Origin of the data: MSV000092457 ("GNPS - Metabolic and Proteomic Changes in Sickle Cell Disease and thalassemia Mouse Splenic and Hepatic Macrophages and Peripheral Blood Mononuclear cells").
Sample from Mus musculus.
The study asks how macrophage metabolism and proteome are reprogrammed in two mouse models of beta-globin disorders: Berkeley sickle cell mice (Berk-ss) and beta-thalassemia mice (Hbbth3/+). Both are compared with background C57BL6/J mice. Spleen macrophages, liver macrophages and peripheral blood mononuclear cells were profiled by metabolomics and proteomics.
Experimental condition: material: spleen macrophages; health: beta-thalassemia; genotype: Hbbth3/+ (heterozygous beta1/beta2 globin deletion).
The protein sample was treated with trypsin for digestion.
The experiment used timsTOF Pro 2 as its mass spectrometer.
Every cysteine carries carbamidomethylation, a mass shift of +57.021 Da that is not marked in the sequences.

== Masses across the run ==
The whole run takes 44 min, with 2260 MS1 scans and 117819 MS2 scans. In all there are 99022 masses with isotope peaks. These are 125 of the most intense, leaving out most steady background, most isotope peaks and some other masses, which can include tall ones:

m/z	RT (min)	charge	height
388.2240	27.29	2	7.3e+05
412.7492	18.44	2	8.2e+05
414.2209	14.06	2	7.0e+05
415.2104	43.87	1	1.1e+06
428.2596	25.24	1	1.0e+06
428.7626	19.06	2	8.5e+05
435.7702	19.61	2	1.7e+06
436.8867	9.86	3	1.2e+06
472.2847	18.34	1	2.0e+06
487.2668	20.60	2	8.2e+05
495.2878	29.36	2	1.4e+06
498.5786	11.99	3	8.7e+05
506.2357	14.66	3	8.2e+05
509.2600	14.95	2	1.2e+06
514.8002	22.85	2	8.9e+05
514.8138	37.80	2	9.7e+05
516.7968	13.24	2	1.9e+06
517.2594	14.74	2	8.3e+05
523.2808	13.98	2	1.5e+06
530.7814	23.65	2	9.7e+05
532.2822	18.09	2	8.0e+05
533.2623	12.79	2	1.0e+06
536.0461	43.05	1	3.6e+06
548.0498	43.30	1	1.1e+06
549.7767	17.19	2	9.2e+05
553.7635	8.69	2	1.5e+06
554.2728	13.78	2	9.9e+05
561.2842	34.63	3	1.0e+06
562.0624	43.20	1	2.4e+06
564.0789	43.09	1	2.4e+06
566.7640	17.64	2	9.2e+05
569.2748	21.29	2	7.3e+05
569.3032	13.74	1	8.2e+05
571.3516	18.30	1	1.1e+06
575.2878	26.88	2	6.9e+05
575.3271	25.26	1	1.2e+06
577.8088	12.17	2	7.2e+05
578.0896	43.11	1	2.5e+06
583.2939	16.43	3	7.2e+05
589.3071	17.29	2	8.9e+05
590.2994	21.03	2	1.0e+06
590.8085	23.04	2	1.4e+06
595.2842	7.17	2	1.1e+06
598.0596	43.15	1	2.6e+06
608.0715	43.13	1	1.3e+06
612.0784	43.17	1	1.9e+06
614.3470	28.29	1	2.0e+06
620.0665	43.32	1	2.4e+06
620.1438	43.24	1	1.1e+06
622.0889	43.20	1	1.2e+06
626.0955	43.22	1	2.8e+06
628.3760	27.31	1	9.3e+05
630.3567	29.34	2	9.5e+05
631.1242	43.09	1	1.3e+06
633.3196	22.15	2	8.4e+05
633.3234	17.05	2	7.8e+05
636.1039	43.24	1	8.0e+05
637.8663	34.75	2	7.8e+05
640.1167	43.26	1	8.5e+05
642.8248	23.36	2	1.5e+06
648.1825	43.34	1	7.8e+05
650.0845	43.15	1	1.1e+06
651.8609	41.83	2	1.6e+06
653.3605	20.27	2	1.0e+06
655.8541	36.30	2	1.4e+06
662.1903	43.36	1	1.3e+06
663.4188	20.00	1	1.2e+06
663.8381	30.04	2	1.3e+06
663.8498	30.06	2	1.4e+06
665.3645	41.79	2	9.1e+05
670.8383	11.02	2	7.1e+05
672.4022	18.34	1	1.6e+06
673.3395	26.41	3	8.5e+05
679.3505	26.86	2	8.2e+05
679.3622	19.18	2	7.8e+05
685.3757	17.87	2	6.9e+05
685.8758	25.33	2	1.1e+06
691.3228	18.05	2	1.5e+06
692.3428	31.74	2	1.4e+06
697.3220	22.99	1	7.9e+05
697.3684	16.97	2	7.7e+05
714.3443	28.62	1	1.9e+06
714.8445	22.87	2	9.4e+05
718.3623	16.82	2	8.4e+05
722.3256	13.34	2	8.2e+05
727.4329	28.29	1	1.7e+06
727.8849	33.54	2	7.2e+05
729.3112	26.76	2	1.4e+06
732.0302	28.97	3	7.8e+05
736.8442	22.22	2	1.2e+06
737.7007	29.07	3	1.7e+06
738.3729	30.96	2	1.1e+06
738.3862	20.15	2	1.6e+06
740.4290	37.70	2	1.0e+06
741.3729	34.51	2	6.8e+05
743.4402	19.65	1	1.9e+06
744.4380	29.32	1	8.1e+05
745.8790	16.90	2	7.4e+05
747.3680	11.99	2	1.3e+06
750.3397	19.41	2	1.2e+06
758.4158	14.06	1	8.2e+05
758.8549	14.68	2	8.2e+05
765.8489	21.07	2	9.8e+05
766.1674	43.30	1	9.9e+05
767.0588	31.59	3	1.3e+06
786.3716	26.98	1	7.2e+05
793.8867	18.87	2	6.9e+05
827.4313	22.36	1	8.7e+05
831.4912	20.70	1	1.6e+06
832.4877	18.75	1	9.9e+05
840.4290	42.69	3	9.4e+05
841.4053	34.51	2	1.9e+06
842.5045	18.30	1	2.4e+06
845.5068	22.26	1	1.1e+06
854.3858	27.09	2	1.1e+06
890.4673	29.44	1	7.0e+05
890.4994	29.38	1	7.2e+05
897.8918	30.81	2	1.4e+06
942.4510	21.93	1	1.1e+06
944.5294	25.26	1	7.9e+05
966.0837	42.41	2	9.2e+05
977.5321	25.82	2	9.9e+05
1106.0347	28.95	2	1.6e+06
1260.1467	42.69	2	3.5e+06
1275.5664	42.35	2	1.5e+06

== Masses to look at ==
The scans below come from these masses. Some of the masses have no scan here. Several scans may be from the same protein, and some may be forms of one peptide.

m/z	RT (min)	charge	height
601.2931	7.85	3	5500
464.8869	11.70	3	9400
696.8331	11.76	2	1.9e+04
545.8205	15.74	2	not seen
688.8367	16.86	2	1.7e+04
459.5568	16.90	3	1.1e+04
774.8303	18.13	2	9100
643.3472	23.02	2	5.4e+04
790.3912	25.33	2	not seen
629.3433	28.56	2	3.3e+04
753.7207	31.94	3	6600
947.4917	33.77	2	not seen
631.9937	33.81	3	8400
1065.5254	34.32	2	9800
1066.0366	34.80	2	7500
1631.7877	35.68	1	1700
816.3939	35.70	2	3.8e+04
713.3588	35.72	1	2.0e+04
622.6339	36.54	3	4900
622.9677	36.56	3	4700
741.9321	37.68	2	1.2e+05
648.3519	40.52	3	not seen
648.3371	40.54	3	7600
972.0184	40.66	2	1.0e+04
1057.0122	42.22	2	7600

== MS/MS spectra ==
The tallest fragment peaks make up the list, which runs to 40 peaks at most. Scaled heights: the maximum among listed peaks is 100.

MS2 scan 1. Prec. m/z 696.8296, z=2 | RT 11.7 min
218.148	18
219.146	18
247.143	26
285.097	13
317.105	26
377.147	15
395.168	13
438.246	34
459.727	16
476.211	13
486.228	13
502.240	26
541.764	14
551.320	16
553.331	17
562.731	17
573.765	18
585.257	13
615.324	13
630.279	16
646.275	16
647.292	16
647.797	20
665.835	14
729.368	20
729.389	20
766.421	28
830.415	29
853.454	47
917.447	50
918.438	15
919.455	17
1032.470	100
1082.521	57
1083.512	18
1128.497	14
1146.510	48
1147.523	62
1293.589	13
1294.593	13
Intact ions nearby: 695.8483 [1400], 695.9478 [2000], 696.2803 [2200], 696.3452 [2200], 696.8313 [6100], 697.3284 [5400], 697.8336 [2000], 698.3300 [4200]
Peptide: VFNDSTNIM(+15.99)HAK 99%
Protein: Cytochrome P450 4F3 (Cyp4f3, Q99N16)
Interpreted peaks: 218.148 [y2], 219.146 [a2], 247.143 [b2], 317.105 [internal-NDS], 377.147 [internal-FND], 438.246 [y4-CH4SO], 476.211 [b4], 502.240 [y4], 541.764 [y10-CH4SO^2], 573.765 [y10^2], 615.324 [y5], 646.275 [b6-H2O], 647.292 [y11^2], 647.797 [y11^2 iso1], 729.368 [y6], 766.421 [y7-CH4SO], 830.415 [y7], 917.447 [y8], 1032.470 [y9], 1082.521 [y10-CH4SO], 1128.497 [y10-H2O], 1146.510 [y10], 1147.523 [y10 iso1], 1293.589 [y11], 1294.593 [y11 iso1]

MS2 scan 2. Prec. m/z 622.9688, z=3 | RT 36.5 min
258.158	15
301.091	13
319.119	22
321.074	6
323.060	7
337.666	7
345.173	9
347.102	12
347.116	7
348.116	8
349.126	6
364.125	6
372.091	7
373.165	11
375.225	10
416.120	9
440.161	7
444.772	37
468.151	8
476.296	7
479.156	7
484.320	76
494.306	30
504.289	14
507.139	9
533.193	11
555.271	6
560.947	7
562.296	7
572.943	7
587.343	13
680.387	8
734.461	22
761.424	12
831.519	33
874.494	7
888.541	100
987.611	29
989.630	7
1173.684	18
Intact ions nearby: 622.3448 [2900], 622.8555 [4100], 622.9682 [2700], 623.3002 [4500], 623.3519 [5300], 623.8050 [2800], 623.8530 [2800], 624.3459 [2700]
Peptide: DACCWWVGPLHPVIR via the M+1 peak 99%
Protein: Cytochrome P450 4F3 (Cyp4f3, Q99N16)
Interpreted peaks: 319.119 [internal-CW-CO], 347.102 [b3], 347.116 [internal-CW], 373.165 [internal-WW], 444.772 [y8^2], 484.320 [y4], 494.306 [y9^2], 507.139 [b4], 533.193 [internal-CWW], 587.343 [y10^2], 680.387 [y11^2], 734.461 [y6], 831.519 [y7], 888.541 [y8], 987.611 [y9], 1173.684 [y10]

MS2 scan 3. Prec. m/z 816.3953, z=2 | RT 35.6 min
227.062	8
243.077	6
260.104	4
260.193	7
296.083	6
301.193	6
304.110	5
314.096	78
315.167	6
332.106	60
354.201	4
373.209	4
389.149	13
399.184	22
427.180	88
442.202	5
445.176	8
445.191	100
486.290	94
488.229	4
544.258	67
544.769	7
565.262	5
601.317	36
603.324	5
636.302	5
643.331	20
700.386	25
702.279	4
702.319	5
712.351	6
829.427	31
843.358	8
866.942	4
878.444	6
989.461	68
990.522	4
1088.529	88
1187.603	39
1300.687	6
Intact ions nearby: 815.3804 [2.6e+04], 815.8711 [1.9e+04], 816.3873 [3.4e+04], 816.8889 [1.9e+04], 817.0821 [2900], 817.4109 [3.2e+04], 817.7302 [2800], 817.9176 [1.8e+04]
Peptide: (+42.01)-SDSLVVCEVDPELK 99%
Protein: Glia maturation factor gamma (Gmfg, Q9ERL7)
Interpreted peaks: 227.062 [b2-H2O], 260.104 [internal-VC], 260.193 [y2], 304.110 [a3], 314.096 [b3-H2O], 332.106 [b3], 389.149 [internal-VCE], 427.180 [b4-H2O], 445.191 [b4], 486.290 [y4], 544.258 [b5], 544.769 [y9^2], 601.317 [y5], 643.331 [b6], 700.386 [y6], 829.427 [y7], 989.461 [y8], 1088.529 [y9], 1187.603 [y10], 1300.687 [y11]

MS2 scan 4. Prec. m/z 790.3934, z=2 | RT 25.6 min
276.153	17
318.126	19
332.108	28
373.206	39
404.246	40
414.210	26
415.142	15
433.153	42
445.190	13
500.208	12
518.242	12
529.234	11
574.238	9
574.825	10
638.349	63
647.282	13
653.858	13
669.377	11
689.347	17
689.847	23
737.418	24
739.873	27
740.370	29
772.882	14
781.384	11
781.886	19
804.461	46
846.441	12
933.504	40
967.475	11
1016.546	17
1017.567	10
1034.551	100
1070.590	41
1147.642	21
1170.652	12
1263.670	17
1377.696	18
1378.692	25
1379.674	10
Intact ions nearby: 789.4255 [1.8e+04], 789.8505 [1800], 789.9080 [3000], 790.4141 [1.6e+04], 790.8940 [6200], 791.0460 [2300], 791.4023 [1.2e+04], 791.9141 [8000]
Peptide: TTDDLTETWLKEK 99%
Protein: Glia maturation factor gamma (Gmfg, Q9ERL7)
Interpreted peaks: 276.153 [y2], 318.126 [b3], 332.108 [internal-TDD], 404.246 [y3], 415.142 [b4-H2O], 433.153 [b4], 445.190 [internal-TDDL], 647.282 [b6], 689.347 [y11^2], 689.847 [y11^2 iso1], 739.873 [y12^2], 740.370 [y12^2 iso1], 781.384 [precursor-H2O^2], 781.886 [precursor-NH3^2], 804.461 [y6], 933.504 [y7], 1016.546 [y8-H2O], 1034.551 [y8], 1147.642 [y9], 1377.696 [y11], 1378.692 [y11 iso1]

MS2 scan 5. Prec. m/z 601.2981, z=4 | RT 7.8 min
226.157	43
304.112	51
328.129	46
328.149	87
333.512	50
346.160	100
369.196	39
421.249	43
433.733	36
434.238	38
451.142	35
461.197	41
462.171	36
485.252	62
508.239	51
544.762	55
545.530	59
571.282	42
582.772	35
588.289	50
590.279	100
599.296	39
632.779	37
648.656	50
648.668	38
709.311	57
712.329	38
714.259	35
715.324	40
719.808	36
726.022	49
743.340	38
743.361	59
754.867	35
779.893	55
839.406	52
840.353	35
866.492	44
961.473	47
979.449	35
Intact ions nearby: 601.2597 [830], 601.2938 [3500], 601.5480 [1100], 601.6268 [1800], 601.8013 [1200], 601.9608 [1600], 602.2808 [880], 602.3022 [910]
Peptide: AHHLIGAGHSSEVKPM(+15.99)TQTEQK 60%
Protein: Interferon-induced helicase C domain-containing protein 1 (Ifih1, Q8R5F7), if the peptide is right
Interpreted peaks: 304.112 [internal-SSE], 328.149 [b3-H2O], 346.160 [b3], 590.279 [b12-H2O^2], 599.296 [b12^2], 648.656 [y18^3], 754.867 [y13^2]

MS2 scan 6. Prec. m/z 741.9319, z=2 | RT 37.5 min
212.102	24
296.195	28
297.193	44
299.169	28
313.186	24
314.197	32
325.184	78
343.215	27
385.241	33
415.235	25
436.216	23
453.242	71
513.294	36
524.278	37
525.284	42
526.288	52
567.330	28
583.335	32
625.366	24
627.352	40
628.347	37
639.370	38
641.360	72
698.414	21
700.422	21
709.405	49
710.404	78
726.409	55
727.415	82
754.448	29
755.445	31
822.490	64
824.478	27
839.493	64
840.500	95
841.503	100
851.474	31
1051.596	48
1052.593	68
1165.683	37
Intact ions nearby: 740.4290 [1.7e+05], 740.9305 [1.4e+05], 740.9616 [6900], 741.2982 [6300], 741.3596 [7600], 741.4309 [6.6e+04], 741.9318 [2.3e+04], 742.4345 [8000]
Peptide: FIGPILQASAAVAPK 60% or VLHFQKTQGLRR 10%
Protein: a variant or close relative of Cytochrome P450 4F3 (Cyp4f3, Q99N16), if the peptide is right
Interpreted peaks (top candidate): 297.193 [y3-H2O], 313.186 [y7-H2O^2], 415.235 [b4], 625.366 [y7-H2O], 822.490 [b8-H2O], 824.478 [y9-H2O], 840.500 [b8], 841.503 [b8 iso1], 1051.596 [b11-H2O], 1052.593 [b11-NH3], 1165.683 [y12]

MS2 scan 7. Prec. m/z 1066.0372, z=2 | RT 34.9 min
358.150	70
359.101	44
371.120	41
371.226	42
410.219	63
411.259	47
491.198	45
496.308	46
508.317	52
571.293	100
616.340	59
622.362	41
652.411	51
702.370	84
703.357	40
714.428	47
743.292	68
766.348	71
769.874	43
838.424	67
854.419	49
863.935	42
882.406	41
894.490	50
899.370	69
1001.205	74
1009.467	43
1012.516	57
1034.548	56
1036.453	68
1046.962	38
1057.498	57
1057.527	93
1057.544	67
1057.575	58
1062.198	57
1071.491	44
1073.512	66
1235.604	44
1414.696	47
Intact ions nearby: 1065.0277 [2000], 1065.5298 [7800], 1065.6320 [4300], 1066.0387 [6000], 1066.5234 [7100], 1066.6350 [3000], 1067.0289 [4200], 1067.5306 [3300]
Peptide: KDFPVLGSGRETSVPPECR 25% or QM(+15.99)VVLEDELQNISPEELK via the M+1 peak 15%
Interpreted peaks (top candidate): 1057.527 [precursor-NH3^2], 1057.575 [b10]

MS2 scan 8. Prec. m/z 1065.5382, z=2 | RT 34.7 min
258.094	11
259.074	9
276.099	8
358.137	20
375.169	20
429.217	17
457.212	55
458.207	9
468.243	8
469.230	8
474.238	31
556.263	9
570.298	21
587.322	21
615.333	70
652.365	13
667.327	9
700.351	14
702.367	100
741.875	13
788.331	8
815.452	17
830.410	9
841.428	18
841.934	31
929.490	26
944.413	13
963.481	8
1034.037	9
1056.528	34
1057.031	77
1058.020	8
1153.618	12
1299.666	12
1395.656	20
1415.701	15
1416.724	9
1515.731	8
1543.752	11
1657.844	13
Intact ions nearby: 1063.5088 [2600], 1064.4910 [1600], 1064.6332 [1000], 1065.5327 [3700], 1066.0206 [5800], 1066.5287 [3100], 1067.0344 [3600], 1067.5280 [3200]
Peptide: QM(+15.99)VVLEDELQNISPEELK 99%
Protein: Glia maturation factor gamma (Gmfg, Q9ERL7)
Interpreted peaks: 258.094 [b2-H2O], 259.074 [b2-NH3], 276.099 [b2], 358.137 [b3-NH3], 375.169 [b3], 457.212 [b4-NH3], 469.230 [internal-PEEL], 474.238 [b4], 570.298 [b5-NH3], 587.322 [b5], 615.333 [y5], 652.365 [b6-CH4SO], 702.367 [y6], 815.452 [y7], 929.490 [y8], 1056.528 [precursor-H2O^2], 1057.031 [precursor-NH3^2], 1153.618 [y10-NH3], 1299.666 [y11], 1515.731 [b13], 1543.752 [y13]

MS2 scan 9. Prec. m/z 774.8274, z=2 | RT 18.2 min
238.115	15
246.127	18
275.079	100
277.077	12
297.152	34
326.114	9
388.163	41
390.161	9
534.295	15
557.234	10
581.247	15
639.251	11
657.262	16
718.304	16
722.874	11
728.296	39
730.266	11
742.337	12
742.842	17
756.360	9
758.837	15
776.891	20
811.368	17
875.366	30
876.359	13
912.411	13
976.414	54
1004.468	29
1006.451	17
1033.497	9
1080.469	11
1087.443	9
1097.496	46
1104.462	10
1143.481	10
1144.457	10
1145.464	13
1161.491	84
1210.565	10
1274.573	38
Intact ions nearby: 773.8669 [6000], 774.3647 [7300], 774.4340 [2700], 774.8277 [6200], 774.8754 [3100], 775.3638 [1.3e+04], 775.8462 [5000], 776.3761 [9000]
Peptide: NCIGQTFAM(+15.99)SEM(+15.99)K 99%
Protein: Cytochrome P450 4F3 (Cyp4f3, Q99N16) (or a close relative)
Interpreted peaks: 275.079 [b2], 388.163 [b3], 581.247 [y10^2], 639.251 [y5-H2O], 657.262 [y5], 728.296 [y6], 811.368 [y7-CH4SO], 875.366 [y7], 912.411 [y8-CH4SO], 976.414 [y8], 1087.443 [y9-NH3], 1097.496 [y10-CH4SO], 1104.462 [y9], 1143.481 [y10-H2O], 1144.457 [y10-NH3], 1145.464 [y10-NH3 iso1], 1161.491 [y10], 1274.573 [y11]

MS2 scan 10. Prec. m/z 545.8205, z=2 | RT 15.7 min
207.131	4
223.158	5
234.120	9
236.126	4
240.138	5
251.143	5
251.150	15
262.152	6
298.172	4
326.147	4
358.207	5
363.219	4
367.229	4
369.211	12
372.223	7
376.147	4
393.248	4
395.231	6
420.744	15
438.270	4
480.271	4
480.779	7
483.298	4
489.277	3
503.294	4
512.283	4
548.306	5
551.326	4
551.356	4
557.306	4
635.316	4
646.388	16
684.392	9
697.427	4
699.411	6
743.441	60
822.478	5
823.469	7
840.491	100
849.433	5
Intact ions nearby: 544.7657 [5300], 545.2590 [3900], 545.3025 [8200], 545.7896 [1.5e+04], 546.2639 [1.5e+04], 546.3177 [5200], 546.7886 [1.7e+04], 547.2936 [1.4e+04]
Peptide: LHPPVTAISR 99%
Protein: Cytochrome P450 4F3 (Cyp4f3, Q99N16)
Interpreted peaks: 223.158 [a2], 251.150 [b2], 262.152 [y2], 358.207 [y3-NH3], 363.219 [y7-H2O^2], 369.211 [internal-PVTA], 372.223 [y7^2], 395.231 [internal-PPVT], 420.744 [y8^2], 480.271 [y9-H2O^2], 489.277 [y9^2], 646.388 [y6], 743.441 [y7], 822.478 [y8-H2O], 823.469 [y8-NH3], 840.491 [y8]

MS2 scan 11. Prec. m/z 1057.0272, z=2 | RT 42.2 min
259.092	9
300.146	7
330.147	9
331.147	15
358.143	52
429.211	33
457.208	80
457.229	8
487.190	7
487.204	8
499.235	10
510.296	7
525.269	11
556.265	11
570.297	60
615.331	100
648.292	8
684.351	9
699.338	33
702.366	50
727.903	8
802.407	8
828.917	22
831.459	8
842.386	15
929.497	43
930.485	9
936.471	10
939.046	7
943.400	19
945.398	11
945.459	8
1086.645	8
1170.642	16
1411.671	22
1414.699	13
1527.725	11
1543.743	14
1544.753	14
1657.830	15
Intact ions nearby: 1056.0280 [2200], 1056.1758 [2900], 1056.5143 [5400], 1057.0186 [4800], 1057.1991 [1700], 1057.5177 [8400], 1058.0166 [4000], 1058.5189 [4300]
Compared with scan 8, the neutral mass is about 17.02 Da lighter. Shared peaks include scan 8's y5, y6, y8 and y13. Moved by the same mass: scan 8's b3 to 358.143, b4 to 457.208, b5 to 570.297.
Peptide: (-17.03)-QM(+15.99)VVLEDELQNISPEELK 90%
Protein: Glia maturation factor gamma (Gmfg, Q9ERL7)
Interpreted peaks: 259.092 [internal-EE], 330.147 [a3], 358.143 [b3], 457.208 [b4], 457.229 [internal-VLED], 487.204 [internal-LEDE], 570.297 [b5], 615.331 [y5], 684.351 [y6-H2O], 699.338 [b6], 702.366 [y6], 828.917 [y14^2], 929.497 [y8], 943.400 [b8], 1170.642 [y10], 1411.671 [b12], 1414.699 [y12], 1543.743 [y13], 1544.753 [y13 iso1]

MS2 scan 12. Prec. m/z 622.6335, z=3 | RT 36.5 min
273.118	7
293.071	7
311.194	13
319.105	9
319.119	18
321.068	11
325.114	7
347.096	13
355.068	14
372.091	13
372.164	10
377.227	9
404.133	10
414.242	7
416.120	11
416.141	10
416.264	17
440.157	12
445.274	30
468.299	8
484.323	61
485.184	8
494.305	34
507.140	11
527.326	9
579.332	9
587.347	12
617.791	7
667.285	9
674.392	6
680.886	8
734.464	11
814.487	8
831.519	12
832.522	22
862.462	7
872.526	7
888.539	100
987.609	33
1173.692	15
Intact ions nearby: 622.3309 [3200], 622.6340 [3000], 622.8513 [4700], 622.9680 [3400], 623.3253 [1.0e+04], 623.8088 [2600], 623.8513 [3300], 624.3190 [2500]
Peptide: DACCWWVGPLHPVIR 99%
Protein: Cytochrome P450 4F3 (Cyp4f3, Q99N16)
Interpreted peaks: 293.071 [internal-CC-CO], 311.194 [y5^2], 319.105 [a3], 321.068 [internal-CC], 347.096 [b3], 416.264 [y7^2], 484.323 [y4], 494.305 [y9^2], 587.347 [y10^2], 734.464 [y6], 814.487 [y7-NH3], 831.519 [y7], 888.539 [y8], 987.609 [y9], 1173.692 [y10]

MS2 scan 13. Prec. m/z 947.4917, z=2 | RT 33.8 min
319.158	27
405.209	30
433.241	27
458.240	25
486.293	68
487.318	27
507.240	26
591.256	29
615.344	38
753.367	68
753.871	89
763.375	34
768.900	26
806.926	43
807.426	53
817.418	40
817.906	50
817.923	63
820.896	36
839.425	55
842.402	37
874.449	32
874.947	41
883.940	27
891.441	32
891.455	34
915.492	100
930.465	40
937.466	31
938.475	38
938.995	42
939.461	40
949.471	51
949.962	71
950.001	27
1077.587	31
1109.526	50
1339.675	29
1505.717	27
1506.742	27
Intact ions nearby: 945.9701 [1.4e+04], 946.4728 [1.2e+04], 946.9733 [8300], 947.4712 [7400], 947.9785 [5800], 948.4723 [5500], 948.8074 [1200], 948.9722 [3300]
Peptide: FLKPWLGDGLLM(+15.99)STGDK 90%
Protein: Cytochrome P450 4F3 (Cyp4f3, Q99N16)
Interpreted peaks: 319.158 [y3], 507.240 [y5], 753.367 [y14^2], 753.871 [y14^2 iso1], 817.418 [y15^2], 817.923 [y15^2 iso1], 874.449 [b16^2], 874.947 [b16^2 iso1], 915.492 [precursor-CH4SO^2], 937.466 [y9], 938.475 [precursor-H2O^2], 938.995 [precursor-NH3^2], 1109.526 [y11], 1505.717 [y14]

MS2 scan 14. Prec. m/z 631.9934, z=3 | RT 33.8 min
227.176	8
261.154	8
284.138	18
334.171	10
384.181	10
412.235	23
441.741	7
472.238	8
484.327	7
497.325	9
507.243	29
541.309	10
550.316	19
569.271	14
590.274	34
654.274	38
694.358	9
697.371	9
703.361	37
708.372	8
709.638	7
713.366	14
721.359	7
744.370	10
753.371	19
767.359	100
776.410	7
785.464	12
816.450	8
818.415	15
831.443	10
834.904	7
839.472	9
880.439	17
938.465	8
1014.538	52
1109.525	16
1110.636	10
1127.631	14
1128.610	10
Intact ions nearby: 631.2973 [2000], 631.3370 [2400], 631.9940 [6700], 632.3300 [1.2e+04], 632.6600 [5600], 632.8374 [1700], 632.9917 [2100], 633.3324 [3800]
Same neutral mass as scan 13, at another charge and at about the same time. The peaks in common include that scan's y5, y11 and y14^2.
Peptide: FLKPWLGDGLLM(+15.99)STGDK 90%
Protein: Cytochrome P450 4F3 (Cyp4f3, Q99N16)
Interpreted peaks: 227.176 [internal-LL], 284.138 [internal-PW], 384.181 [y7^2], 412.235 [internal-KPW], 507.243 [y5], 569.271 [internal-PWLGD], 590.274 [y6-CH4SO], 654.274 [y6], 703.361 [y7-CH4SO], 744.370 [y14-H2O^2], 753.371 [y14^2], 767.359 [y7], 785.464 [b6], 816.450 [y8-CH4SO], 880.439 [y8], 1014.538 [b9], 1109.525 [y11], 1127.631 [b10]

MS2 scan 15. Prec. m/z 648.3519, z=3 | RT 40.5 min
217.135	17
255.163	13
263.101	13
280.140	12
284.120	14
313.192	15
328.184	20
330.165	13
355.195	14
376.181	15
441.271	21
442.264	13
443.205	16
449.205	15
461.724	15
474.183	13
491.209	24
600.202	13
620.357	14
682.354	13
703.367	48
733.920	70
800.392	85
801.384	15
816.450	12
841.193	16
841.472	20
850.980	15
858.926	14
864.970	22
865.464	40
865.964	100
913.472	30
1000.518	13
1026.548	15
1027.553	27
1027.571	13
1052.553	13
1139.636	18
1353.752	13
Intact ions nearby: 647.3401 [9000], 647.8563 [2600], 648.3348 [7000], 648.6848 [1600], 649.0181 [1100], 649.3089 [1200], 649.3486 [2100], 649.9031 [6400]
Peptide: TLDFIDVLLLSKDEHGK 99%
Protein: Cytochrome P450 4F3 (Cyp4f3, Q99N16)
Interpreted peaks: 328.184 [internal-IDV], 330.165 [b3], 441.271 [internal-IDVL], 733.920 [y13^2], 800.392 [y7], 864.970 [y15^2], 865.464 [y15^2 iso1], 913.472 [y8], 1026.548 [y9], 1139.636 [y10], 1353.752 [y12]

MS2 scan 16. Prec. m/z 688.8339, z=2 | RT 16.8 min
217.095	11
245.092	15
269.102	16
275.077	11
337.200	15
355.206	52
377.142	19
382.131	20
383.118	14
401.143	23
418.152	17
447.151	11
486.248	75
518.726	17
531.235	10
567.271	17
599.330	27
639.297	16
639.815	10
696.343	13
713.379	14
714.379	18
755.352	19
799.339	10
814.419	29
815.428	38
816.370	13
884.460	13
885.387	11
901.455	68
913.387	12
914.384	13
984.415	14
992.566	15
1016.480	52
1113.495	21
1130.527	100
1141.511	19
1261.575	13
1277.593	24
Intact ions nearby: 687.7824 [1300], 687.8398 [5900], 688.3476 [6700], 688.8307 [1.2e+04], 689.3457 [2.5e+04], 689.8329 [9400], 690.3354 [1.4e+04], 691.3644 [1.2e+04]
Relative to scan 1, this peptide measures about 15.99 Da lighter. Shifted by that mass: scan 1's y4 to 486.248, y5 to 599.330, y6 to 713.379, y7 to 814.419, y8 to 901.455.
Peptide: VFNDSTNIMHAK 99%
Protein: Cytochrome P450 4F3 (Cyp4f3, Q99N16)
Interpreted peaks: 337.200 [y3-H2O], 355.206 [y3], 377.142 [internal-FND], 418.152 [internal-NDST], 486.248 [y4], 599.330 [y5], 639.297 [y11^2], 696.343 [y6-NH3], 713.379 [y6], 814.419 [y7], 901.455 [y8], 1016.480 [y9], 1113.495 [y10-NH3], 1130.527 [y10], 1141.511 [b10-H2O], 1277.593 [y11]

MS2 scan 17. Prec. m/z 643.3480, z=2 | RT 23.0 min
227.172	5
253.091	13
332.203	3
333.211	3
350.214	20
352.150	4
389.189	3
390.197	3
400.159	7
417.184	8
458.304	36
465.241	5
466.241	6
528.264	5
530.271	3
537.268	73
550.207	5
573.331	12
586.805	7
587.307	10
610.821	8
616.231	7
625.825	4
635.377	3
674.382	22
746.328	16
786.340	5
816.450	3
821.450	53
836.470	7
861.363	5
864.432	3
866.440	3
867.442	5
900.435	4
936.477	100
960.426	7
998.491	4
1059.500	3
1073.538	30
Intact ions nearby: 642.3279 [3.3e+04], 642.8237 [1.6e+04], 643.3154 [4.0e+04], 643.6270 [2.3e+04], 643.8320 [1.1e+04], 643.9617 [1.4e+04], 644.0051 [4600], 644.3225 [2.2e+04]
Peptide: LVHDFTDAVIR 99%
Protein: Cytochrome P450 4F3 (Cyp4f3, Q99N16)
Interpreted peaks: 253.091 [internal-HD], 332.203 [b3-H2O], 350.214 [b3], 400.159 [internal-HDF], 458.304 [y4], 465.241 [b4], 528.264 [y9-H2O^2], 537.268 [y9^2], 573.331 [y5], 586.805 [y10^2], 587.307 [y10^2 iso1], 674.382 [y6], 821.450 [y7], 936.477 [y8], 998.491 [b9], 1073.538 [y9]

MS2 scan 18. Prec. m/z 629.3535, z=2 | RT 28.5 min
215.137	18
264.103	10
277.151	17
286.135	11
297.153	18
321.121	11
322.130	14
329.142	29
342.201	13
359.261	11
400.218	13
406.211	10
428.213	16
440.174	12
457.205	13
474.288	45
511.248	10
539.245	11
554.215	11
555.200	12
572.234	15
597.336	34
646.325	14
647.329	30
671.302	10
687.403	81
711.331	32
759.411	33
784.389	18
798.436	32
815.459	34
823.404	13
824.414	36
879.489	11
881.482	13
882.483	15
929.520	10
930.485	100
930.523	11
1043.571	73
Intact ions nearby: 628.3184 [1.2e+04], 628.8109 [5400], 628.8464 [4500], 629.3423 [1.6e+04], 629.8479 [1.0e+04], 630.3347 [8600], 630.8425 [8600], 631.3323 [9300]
Peptide: TLLDQGGVDVLK 99%
Protein: Cytochrome P450 4F3 (Cyp4f3, Q99N16)
Interpreted peaks: 215.137 [b2], 329.142 [internal-GGVD], 342.201 [internal-LLD], 359.261 [y3], 474.288 [y4], 687.403 [y7], 798.436 [y8-NH3], 815.459 [y8], 930.485 [y9], 1043.571 [y10]

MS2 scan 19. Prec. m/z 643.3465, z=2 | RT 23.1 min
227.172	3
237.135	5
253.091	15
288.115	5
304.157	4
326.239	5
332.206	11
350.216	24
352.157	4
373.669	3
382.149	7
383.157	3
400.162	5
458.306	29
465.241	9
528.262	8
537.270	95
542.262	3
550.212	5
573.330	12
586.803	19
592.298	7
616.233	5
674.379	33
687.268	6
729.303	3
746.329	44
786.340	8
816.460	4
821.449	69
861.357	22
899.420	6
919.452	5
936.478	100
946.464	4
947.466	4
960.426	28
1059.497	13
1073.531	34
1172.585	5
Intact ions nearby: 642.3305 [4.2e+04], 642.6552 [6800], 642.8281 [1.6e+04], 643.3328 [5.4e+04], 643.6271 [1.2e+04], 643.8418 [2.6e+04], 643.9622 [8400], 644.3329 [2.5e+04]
The same precursor as scan 17 and at about the same time. The peaks in common include scan 17's y4, y5, y6, y7, y8, y9, y9^2 and y10^2.
Peptide: LVHDFTDAVIR 99%
Protein: Cytochrome P450 4F3 (Cyp4f3, Q99N16)
Interpreted peaks: 237.135 [internal-VH], 253.091 [internal-HD], 288.115 [internal-TDA], 332.206 [b3-H2O], 350.216 [b3], 352.157 [internal-VHD], 400.162 [internal-HDF], 458.306 [y4], 465.241 [b4], 528.262 [y9-H2O^2], 537.270 [y9^2], 573.330 [y5], 586.803 [y10^2], 674.379 [y6], 821.449 [y7], 899.420 [b8], 919.452 [y8-NH3], 936.478 [y8], 1073.531 [y9]

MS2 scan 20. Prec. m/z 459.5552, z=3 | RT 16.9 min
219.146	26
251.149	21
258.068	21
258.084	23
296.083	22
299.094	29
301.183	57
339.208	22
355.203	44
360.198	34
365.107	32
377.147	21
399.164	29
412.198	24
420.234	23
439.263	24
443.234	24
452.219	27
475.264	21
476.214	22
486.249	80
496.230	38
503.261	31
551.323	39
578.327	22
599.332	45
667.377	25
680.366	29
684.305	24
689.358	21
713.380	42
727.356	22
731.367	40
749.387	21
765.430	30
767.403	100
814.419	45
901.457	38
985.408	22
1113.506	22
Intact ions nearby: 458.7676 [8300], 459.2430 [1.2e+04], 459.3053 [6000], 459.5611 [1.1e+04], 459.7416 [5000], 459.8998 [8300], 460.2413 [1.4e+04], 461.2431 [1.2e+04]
Same neutral mass as scan 16, at another charge and at about the same time. Recurring here: that scan's y3, y4, y5, y6, y7 and y8.
Peptide: VFNDSTNIMHAK 99%
Protein: Cytochrome P450 4F3 (Cyp4f3, Q99N16)
Interpreted peaks: 219.146 [a2], 355.203 [y3], 377.147 [internal-FND], 476.214 [b4], 486.249 [y4], 496.230 [internal-NIMH], 599.332 [y5], 713.380 [y6], 814.419 [y7], 901.457 [y8], 1113.506 [y10-NH3]

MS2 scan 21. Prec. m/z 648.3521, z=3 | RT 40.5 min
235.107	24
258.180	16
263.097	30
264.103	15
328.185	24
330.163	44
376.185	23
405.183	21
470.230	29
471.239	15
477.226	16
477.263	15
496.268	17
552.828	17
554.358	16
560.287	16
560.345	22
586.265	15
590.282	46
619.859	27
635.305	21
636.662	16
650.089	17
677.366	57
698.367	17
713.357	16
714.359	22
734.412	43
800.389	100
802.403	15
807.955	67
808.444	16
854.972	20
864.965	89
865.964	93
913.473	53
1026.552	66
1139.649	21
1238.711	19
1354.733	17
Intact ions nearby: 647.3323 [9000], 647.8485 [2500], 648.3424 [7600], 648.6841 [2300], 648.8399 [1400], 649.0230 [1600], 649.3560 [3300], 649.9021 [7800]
Same precursor as scan 15 and at about the same time. The peaks in common include that scan's b3, y7, y8, y9, y10 and y15^2.
Peptide: TLDFIDVLLLSKDEHGK 99%
Protein: Cytochrome P450 4F3 (Cyp4f3, Q99N16)
Interpreted peaks: 328.185 [internal-IDV], 330.163 [b3], 376.185 [internal-LDF], 470.230 [y4], 477.226 [b4], 619.859 [y11^2], 677.366 [y12^2], 713.357 [y6], 800.389 [y7], 864.965 [y15^2], 913.473 [y8], 1026.552 [y9], 1139.649 [y10], 1238.711 [y11]

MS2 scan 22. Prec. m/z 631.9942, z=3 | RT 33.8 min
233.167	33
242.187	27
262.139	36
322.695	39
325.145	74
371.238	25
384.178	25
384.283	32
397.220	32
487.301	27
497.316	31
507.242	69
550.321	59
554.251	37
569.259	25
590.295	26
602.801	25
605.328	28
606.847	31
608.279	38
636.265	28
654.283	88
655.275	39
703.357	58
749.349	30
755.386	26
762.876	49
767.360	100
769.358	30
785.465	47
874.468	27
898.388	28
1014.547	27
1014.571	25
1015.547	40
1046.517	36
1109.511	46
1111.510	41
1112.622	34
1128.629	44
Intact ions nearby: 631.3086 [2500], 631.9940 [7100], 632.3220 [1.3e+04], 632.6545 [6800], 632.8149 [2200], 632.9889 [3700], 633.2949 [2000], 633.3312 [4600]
Same precursor as scan 14 and at about the same time. The peaks in common include that scan's b6, b9, y5, y6, y7, y7^2 and y11.
Peptide: FLKPWLGDGLLM(+15.99)STGDK 90%
Protein: Cytochrome P450 4F3 (Cyp4f3, Q99N16)
Interpreted peaks: 233.167 [a2], 262.139 [y2], 371.238 [b3-H2O], 384.178 [y7^2], 397.220 [internal-PWL], 507.242 [y5], 602.801 [y12-H2O^2], 636.265 [y6-H2O], 654.283 [y6], 703.357 [y7-CH4SO], 749.349 [y7-H2O], 767.360 [y7], 785.465 [b6], 1014.547 [b9], 1109.511 [y11]

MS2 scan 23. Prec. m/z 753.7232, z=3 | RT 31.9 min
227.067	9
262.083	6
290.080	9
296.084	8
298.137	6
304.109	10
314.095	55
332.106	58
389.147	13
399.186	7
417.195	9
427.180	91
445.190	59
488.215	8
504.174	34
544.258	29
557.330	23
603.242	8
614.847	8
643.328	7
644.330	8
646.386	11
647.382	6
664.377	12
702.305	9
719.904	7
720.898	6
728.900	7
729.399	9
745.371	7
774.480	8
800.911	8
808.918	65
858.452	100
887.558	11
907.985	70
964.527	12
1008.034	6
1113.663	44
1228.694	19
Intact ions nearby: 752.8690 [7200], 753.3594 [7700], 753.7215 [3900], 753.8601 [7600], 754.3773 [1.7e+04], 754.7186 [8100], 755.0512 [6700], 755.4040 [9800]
Relative to scan 3, this peptide measures about 627.37 Da heavier. Shared peaks include that scan's b3, b4, b5 and b6. Moved by the same mass, divided by the ion's charge: scan 3's y2 to 887.558 (y7 here), y4 to 1113.663 (y9 here), y5 to 1228.694 (y10 here), y9^2 to 858.452 (y14^2 here).
Peptide: (+42.01)-SDSLVVCEVDPELKETLRK 99%
Protein: Glia maturation factor gamma (Gmfg, Q9ERL7)
Interpreted peaks: 227.067 [b2-H2O], 262.083 [internal-CE-CO], 290.080 [internal-CE], 304.109 [a3], 314.095 [b3-H2O], 332.106 [b3], 389.147 [internal-VCE], 417.195 [a4], 427.180 [b4-H2O], 445.190 [b4], 488.215 [internal-VVCE], 504.174 [internal-CEVD], 544.258 [b5], 557.330 [y9^2], 614.847 [y10^2], 643.328 [b6], 646.386 [y5], 664.377 [y11^2], 719.904 [y12-H2O^2], 728.900 [y12^2], 729.399 [y12^2 iso1], 774.480 [y6], 808.918 [y13^2], 858.452 [y14^2], 887.558 [y7], 907.985 [y15^2], 964.527 [y16^2], 1008.034 [y17^2], 1113.663 [y9], 1228.694 [y10]

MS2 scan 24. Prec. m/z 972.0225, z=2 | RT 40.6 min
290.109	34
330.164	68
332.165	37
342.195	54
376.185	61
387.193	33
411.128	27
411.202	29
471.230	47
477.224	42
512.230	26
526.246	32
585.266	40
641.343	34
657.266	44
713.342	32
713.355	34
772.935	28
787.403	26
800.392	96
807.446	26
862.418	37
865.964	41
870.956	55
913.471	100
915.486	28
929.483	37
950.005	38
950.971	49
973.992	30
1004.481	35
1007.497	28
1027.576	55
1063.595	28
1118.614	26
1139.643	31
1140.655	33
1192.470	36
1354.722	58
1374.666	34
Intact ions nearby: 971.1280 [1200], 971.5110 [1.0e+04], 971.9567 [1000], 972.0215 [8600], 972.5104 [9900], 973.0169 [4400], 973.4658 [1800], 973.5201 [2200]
Same neutral mass as scan 15, at another charge and at about the same time. Shared peaks include that scan's b3, y7, y8 and y10.
Peptide: TLDFIDVLLLSKDEHGK 90%
Protein: Cytochrome P450 4F3 (Cyp4f3, Q99N16)
Interpreted peaks: 330.164 [b3], 376.185 [internal-LDF], 585.266 [y5], 713.355 [y6], 800.392 [y7], 807.446 [y14^2], 913.471 [y8], 1139.643 [y10], 1140.655 [y10 iso1]

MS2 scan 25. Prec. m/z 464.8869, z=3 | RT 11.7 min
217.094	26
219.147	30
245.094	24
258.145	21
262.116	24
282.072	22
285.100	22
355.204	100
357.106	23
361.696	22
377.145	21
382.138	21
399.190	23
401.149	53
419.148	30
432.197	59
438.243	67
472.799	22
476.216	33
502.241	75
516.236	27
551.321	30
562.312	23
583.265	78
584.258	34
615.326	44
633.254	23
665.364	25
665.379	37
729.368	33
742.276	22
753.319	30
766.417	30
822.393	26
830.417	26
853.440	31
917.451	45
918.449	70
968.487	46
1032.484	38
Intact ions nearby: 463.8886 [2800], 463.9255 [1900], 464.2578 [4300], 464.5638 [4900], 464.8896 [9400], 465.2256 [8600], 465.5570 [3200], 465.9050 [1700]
The same neutral mass as scan 1, at another charge and at about the same time. Recurring here: scan 1's b4, y4, y5, y6, y7, y8 and y9.
Peptide: VFNDSTNIM(+15.99)HAK 99%
Protein: Cytochrome P450 4F3 (Cyp4f3, Q99N16)
Interpreted peaks: 219.147 [a2], 355.204 [y3], 377.145 [internal-FND], 438.243 [y4-CH4SO], 476.216 [b4], 502.241 [y4], 615.326 [y5], 729.368 [y6], 766.417 [y7-CH4SO], 830.417 [y7], 917.451 [y8], 1032.484 [y9]

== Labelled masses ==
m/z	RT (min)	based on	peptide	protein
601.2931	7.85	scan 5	AHHLIGAGHSSEVKPM(+15.99)TQTEQK (uncertain)	Ifih1, if the peptide is right
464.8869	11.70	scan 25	VFNDSTNIM(+15.99)HAK	Cyp4f3
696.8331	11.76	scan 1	VFNDSTNIM(+15.99)HAK	Cyp4f3
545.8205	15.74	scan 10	LHPPVTAISR	Cyp4f3
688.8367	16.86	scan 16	VFNDSTNIMHAK	Cyp4f3
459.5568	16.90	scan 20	VFNDSTNIMHAK	Cyp4f3
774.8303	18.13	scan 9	NCIGQTFAM(+15.99)SEM(+15.99)K	Cyp4f3 (or a close relative)
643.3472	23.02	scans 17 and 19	LVHDFTDAVIR	Cyp4f3
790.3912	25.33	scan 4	TTDDLTETWLKEK	Gmfg
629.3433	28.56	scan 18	TLLDQGGVDVLK	Cyp4f3
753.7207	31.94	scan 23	(+42.01)-SDSLVVCEVDPELKETLRK	Gmfg
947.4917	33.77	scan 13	FLKPWLGDGLLM(+15.99)STGDK	Cyp4f3
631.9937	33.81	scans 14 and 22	FLKPWLGDGLLM(+15.99)STGDK	Cyp4f3
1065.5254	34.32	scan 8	QM(+15.99)VVLEDELQNISPEELK	Gmfg
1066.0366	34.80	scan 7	KDFPVLGSGRETSVPPECR (only a guess)	-
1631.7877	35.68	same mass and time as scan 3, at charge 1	(+42.01)-SDSLVVCEVDPELK	Gmfg
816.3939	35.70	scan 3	(+42.01)-SDSLVVCEVDPELK	Gmfg
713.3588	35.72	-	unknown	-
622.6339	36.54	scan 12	DACCWWVGPLHPVIR	Cyp4f3
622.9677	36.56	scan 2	DACCWWVGPLHPVIR via the M+1 peak	Cyp4f3
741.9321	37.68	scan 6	FIGPILQASAAVAPK (uncertain)	a variant or close relative of Cyp4f3, if the peptide is right
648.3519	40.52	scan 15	TLDFIDVLLLSKDEHGK	Cyp4f3
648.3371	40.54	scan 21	TLDFIDVLLLSKDEHGK	Cyp4f3
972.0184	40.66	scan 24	TLDFIDVLLLSKDEHGK	Cyp4f3
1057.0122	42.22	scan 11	(-17.03)-QM(+15.99)VVLEDELQNISPEELK	Gmfg

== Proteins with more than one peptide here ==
- Scans 1, 2, 9, 10, 12, 13, 14, 15, 16, 17, 18, 19, 20, 21, 22, 24 and 25: 8 peptides of Cytochrome P450 4F3 (Cyp4f3, Q99N16). These scans cover residues 86-100, 127-143, 166-177, 262-272, 277-288, 295-311, 391-400 and 467-479 of its 524 residues. 1 of the peptides could also come from a close relative. Scan 6 may belong here too.
- Scans 3, 4, 8, 11 and 23: 4 peptides of Glia maturation factor gamma (Gmfg, Q9ERL7). These scans cover residues 2-20, 41-58 and 125-137 of its 142 residues.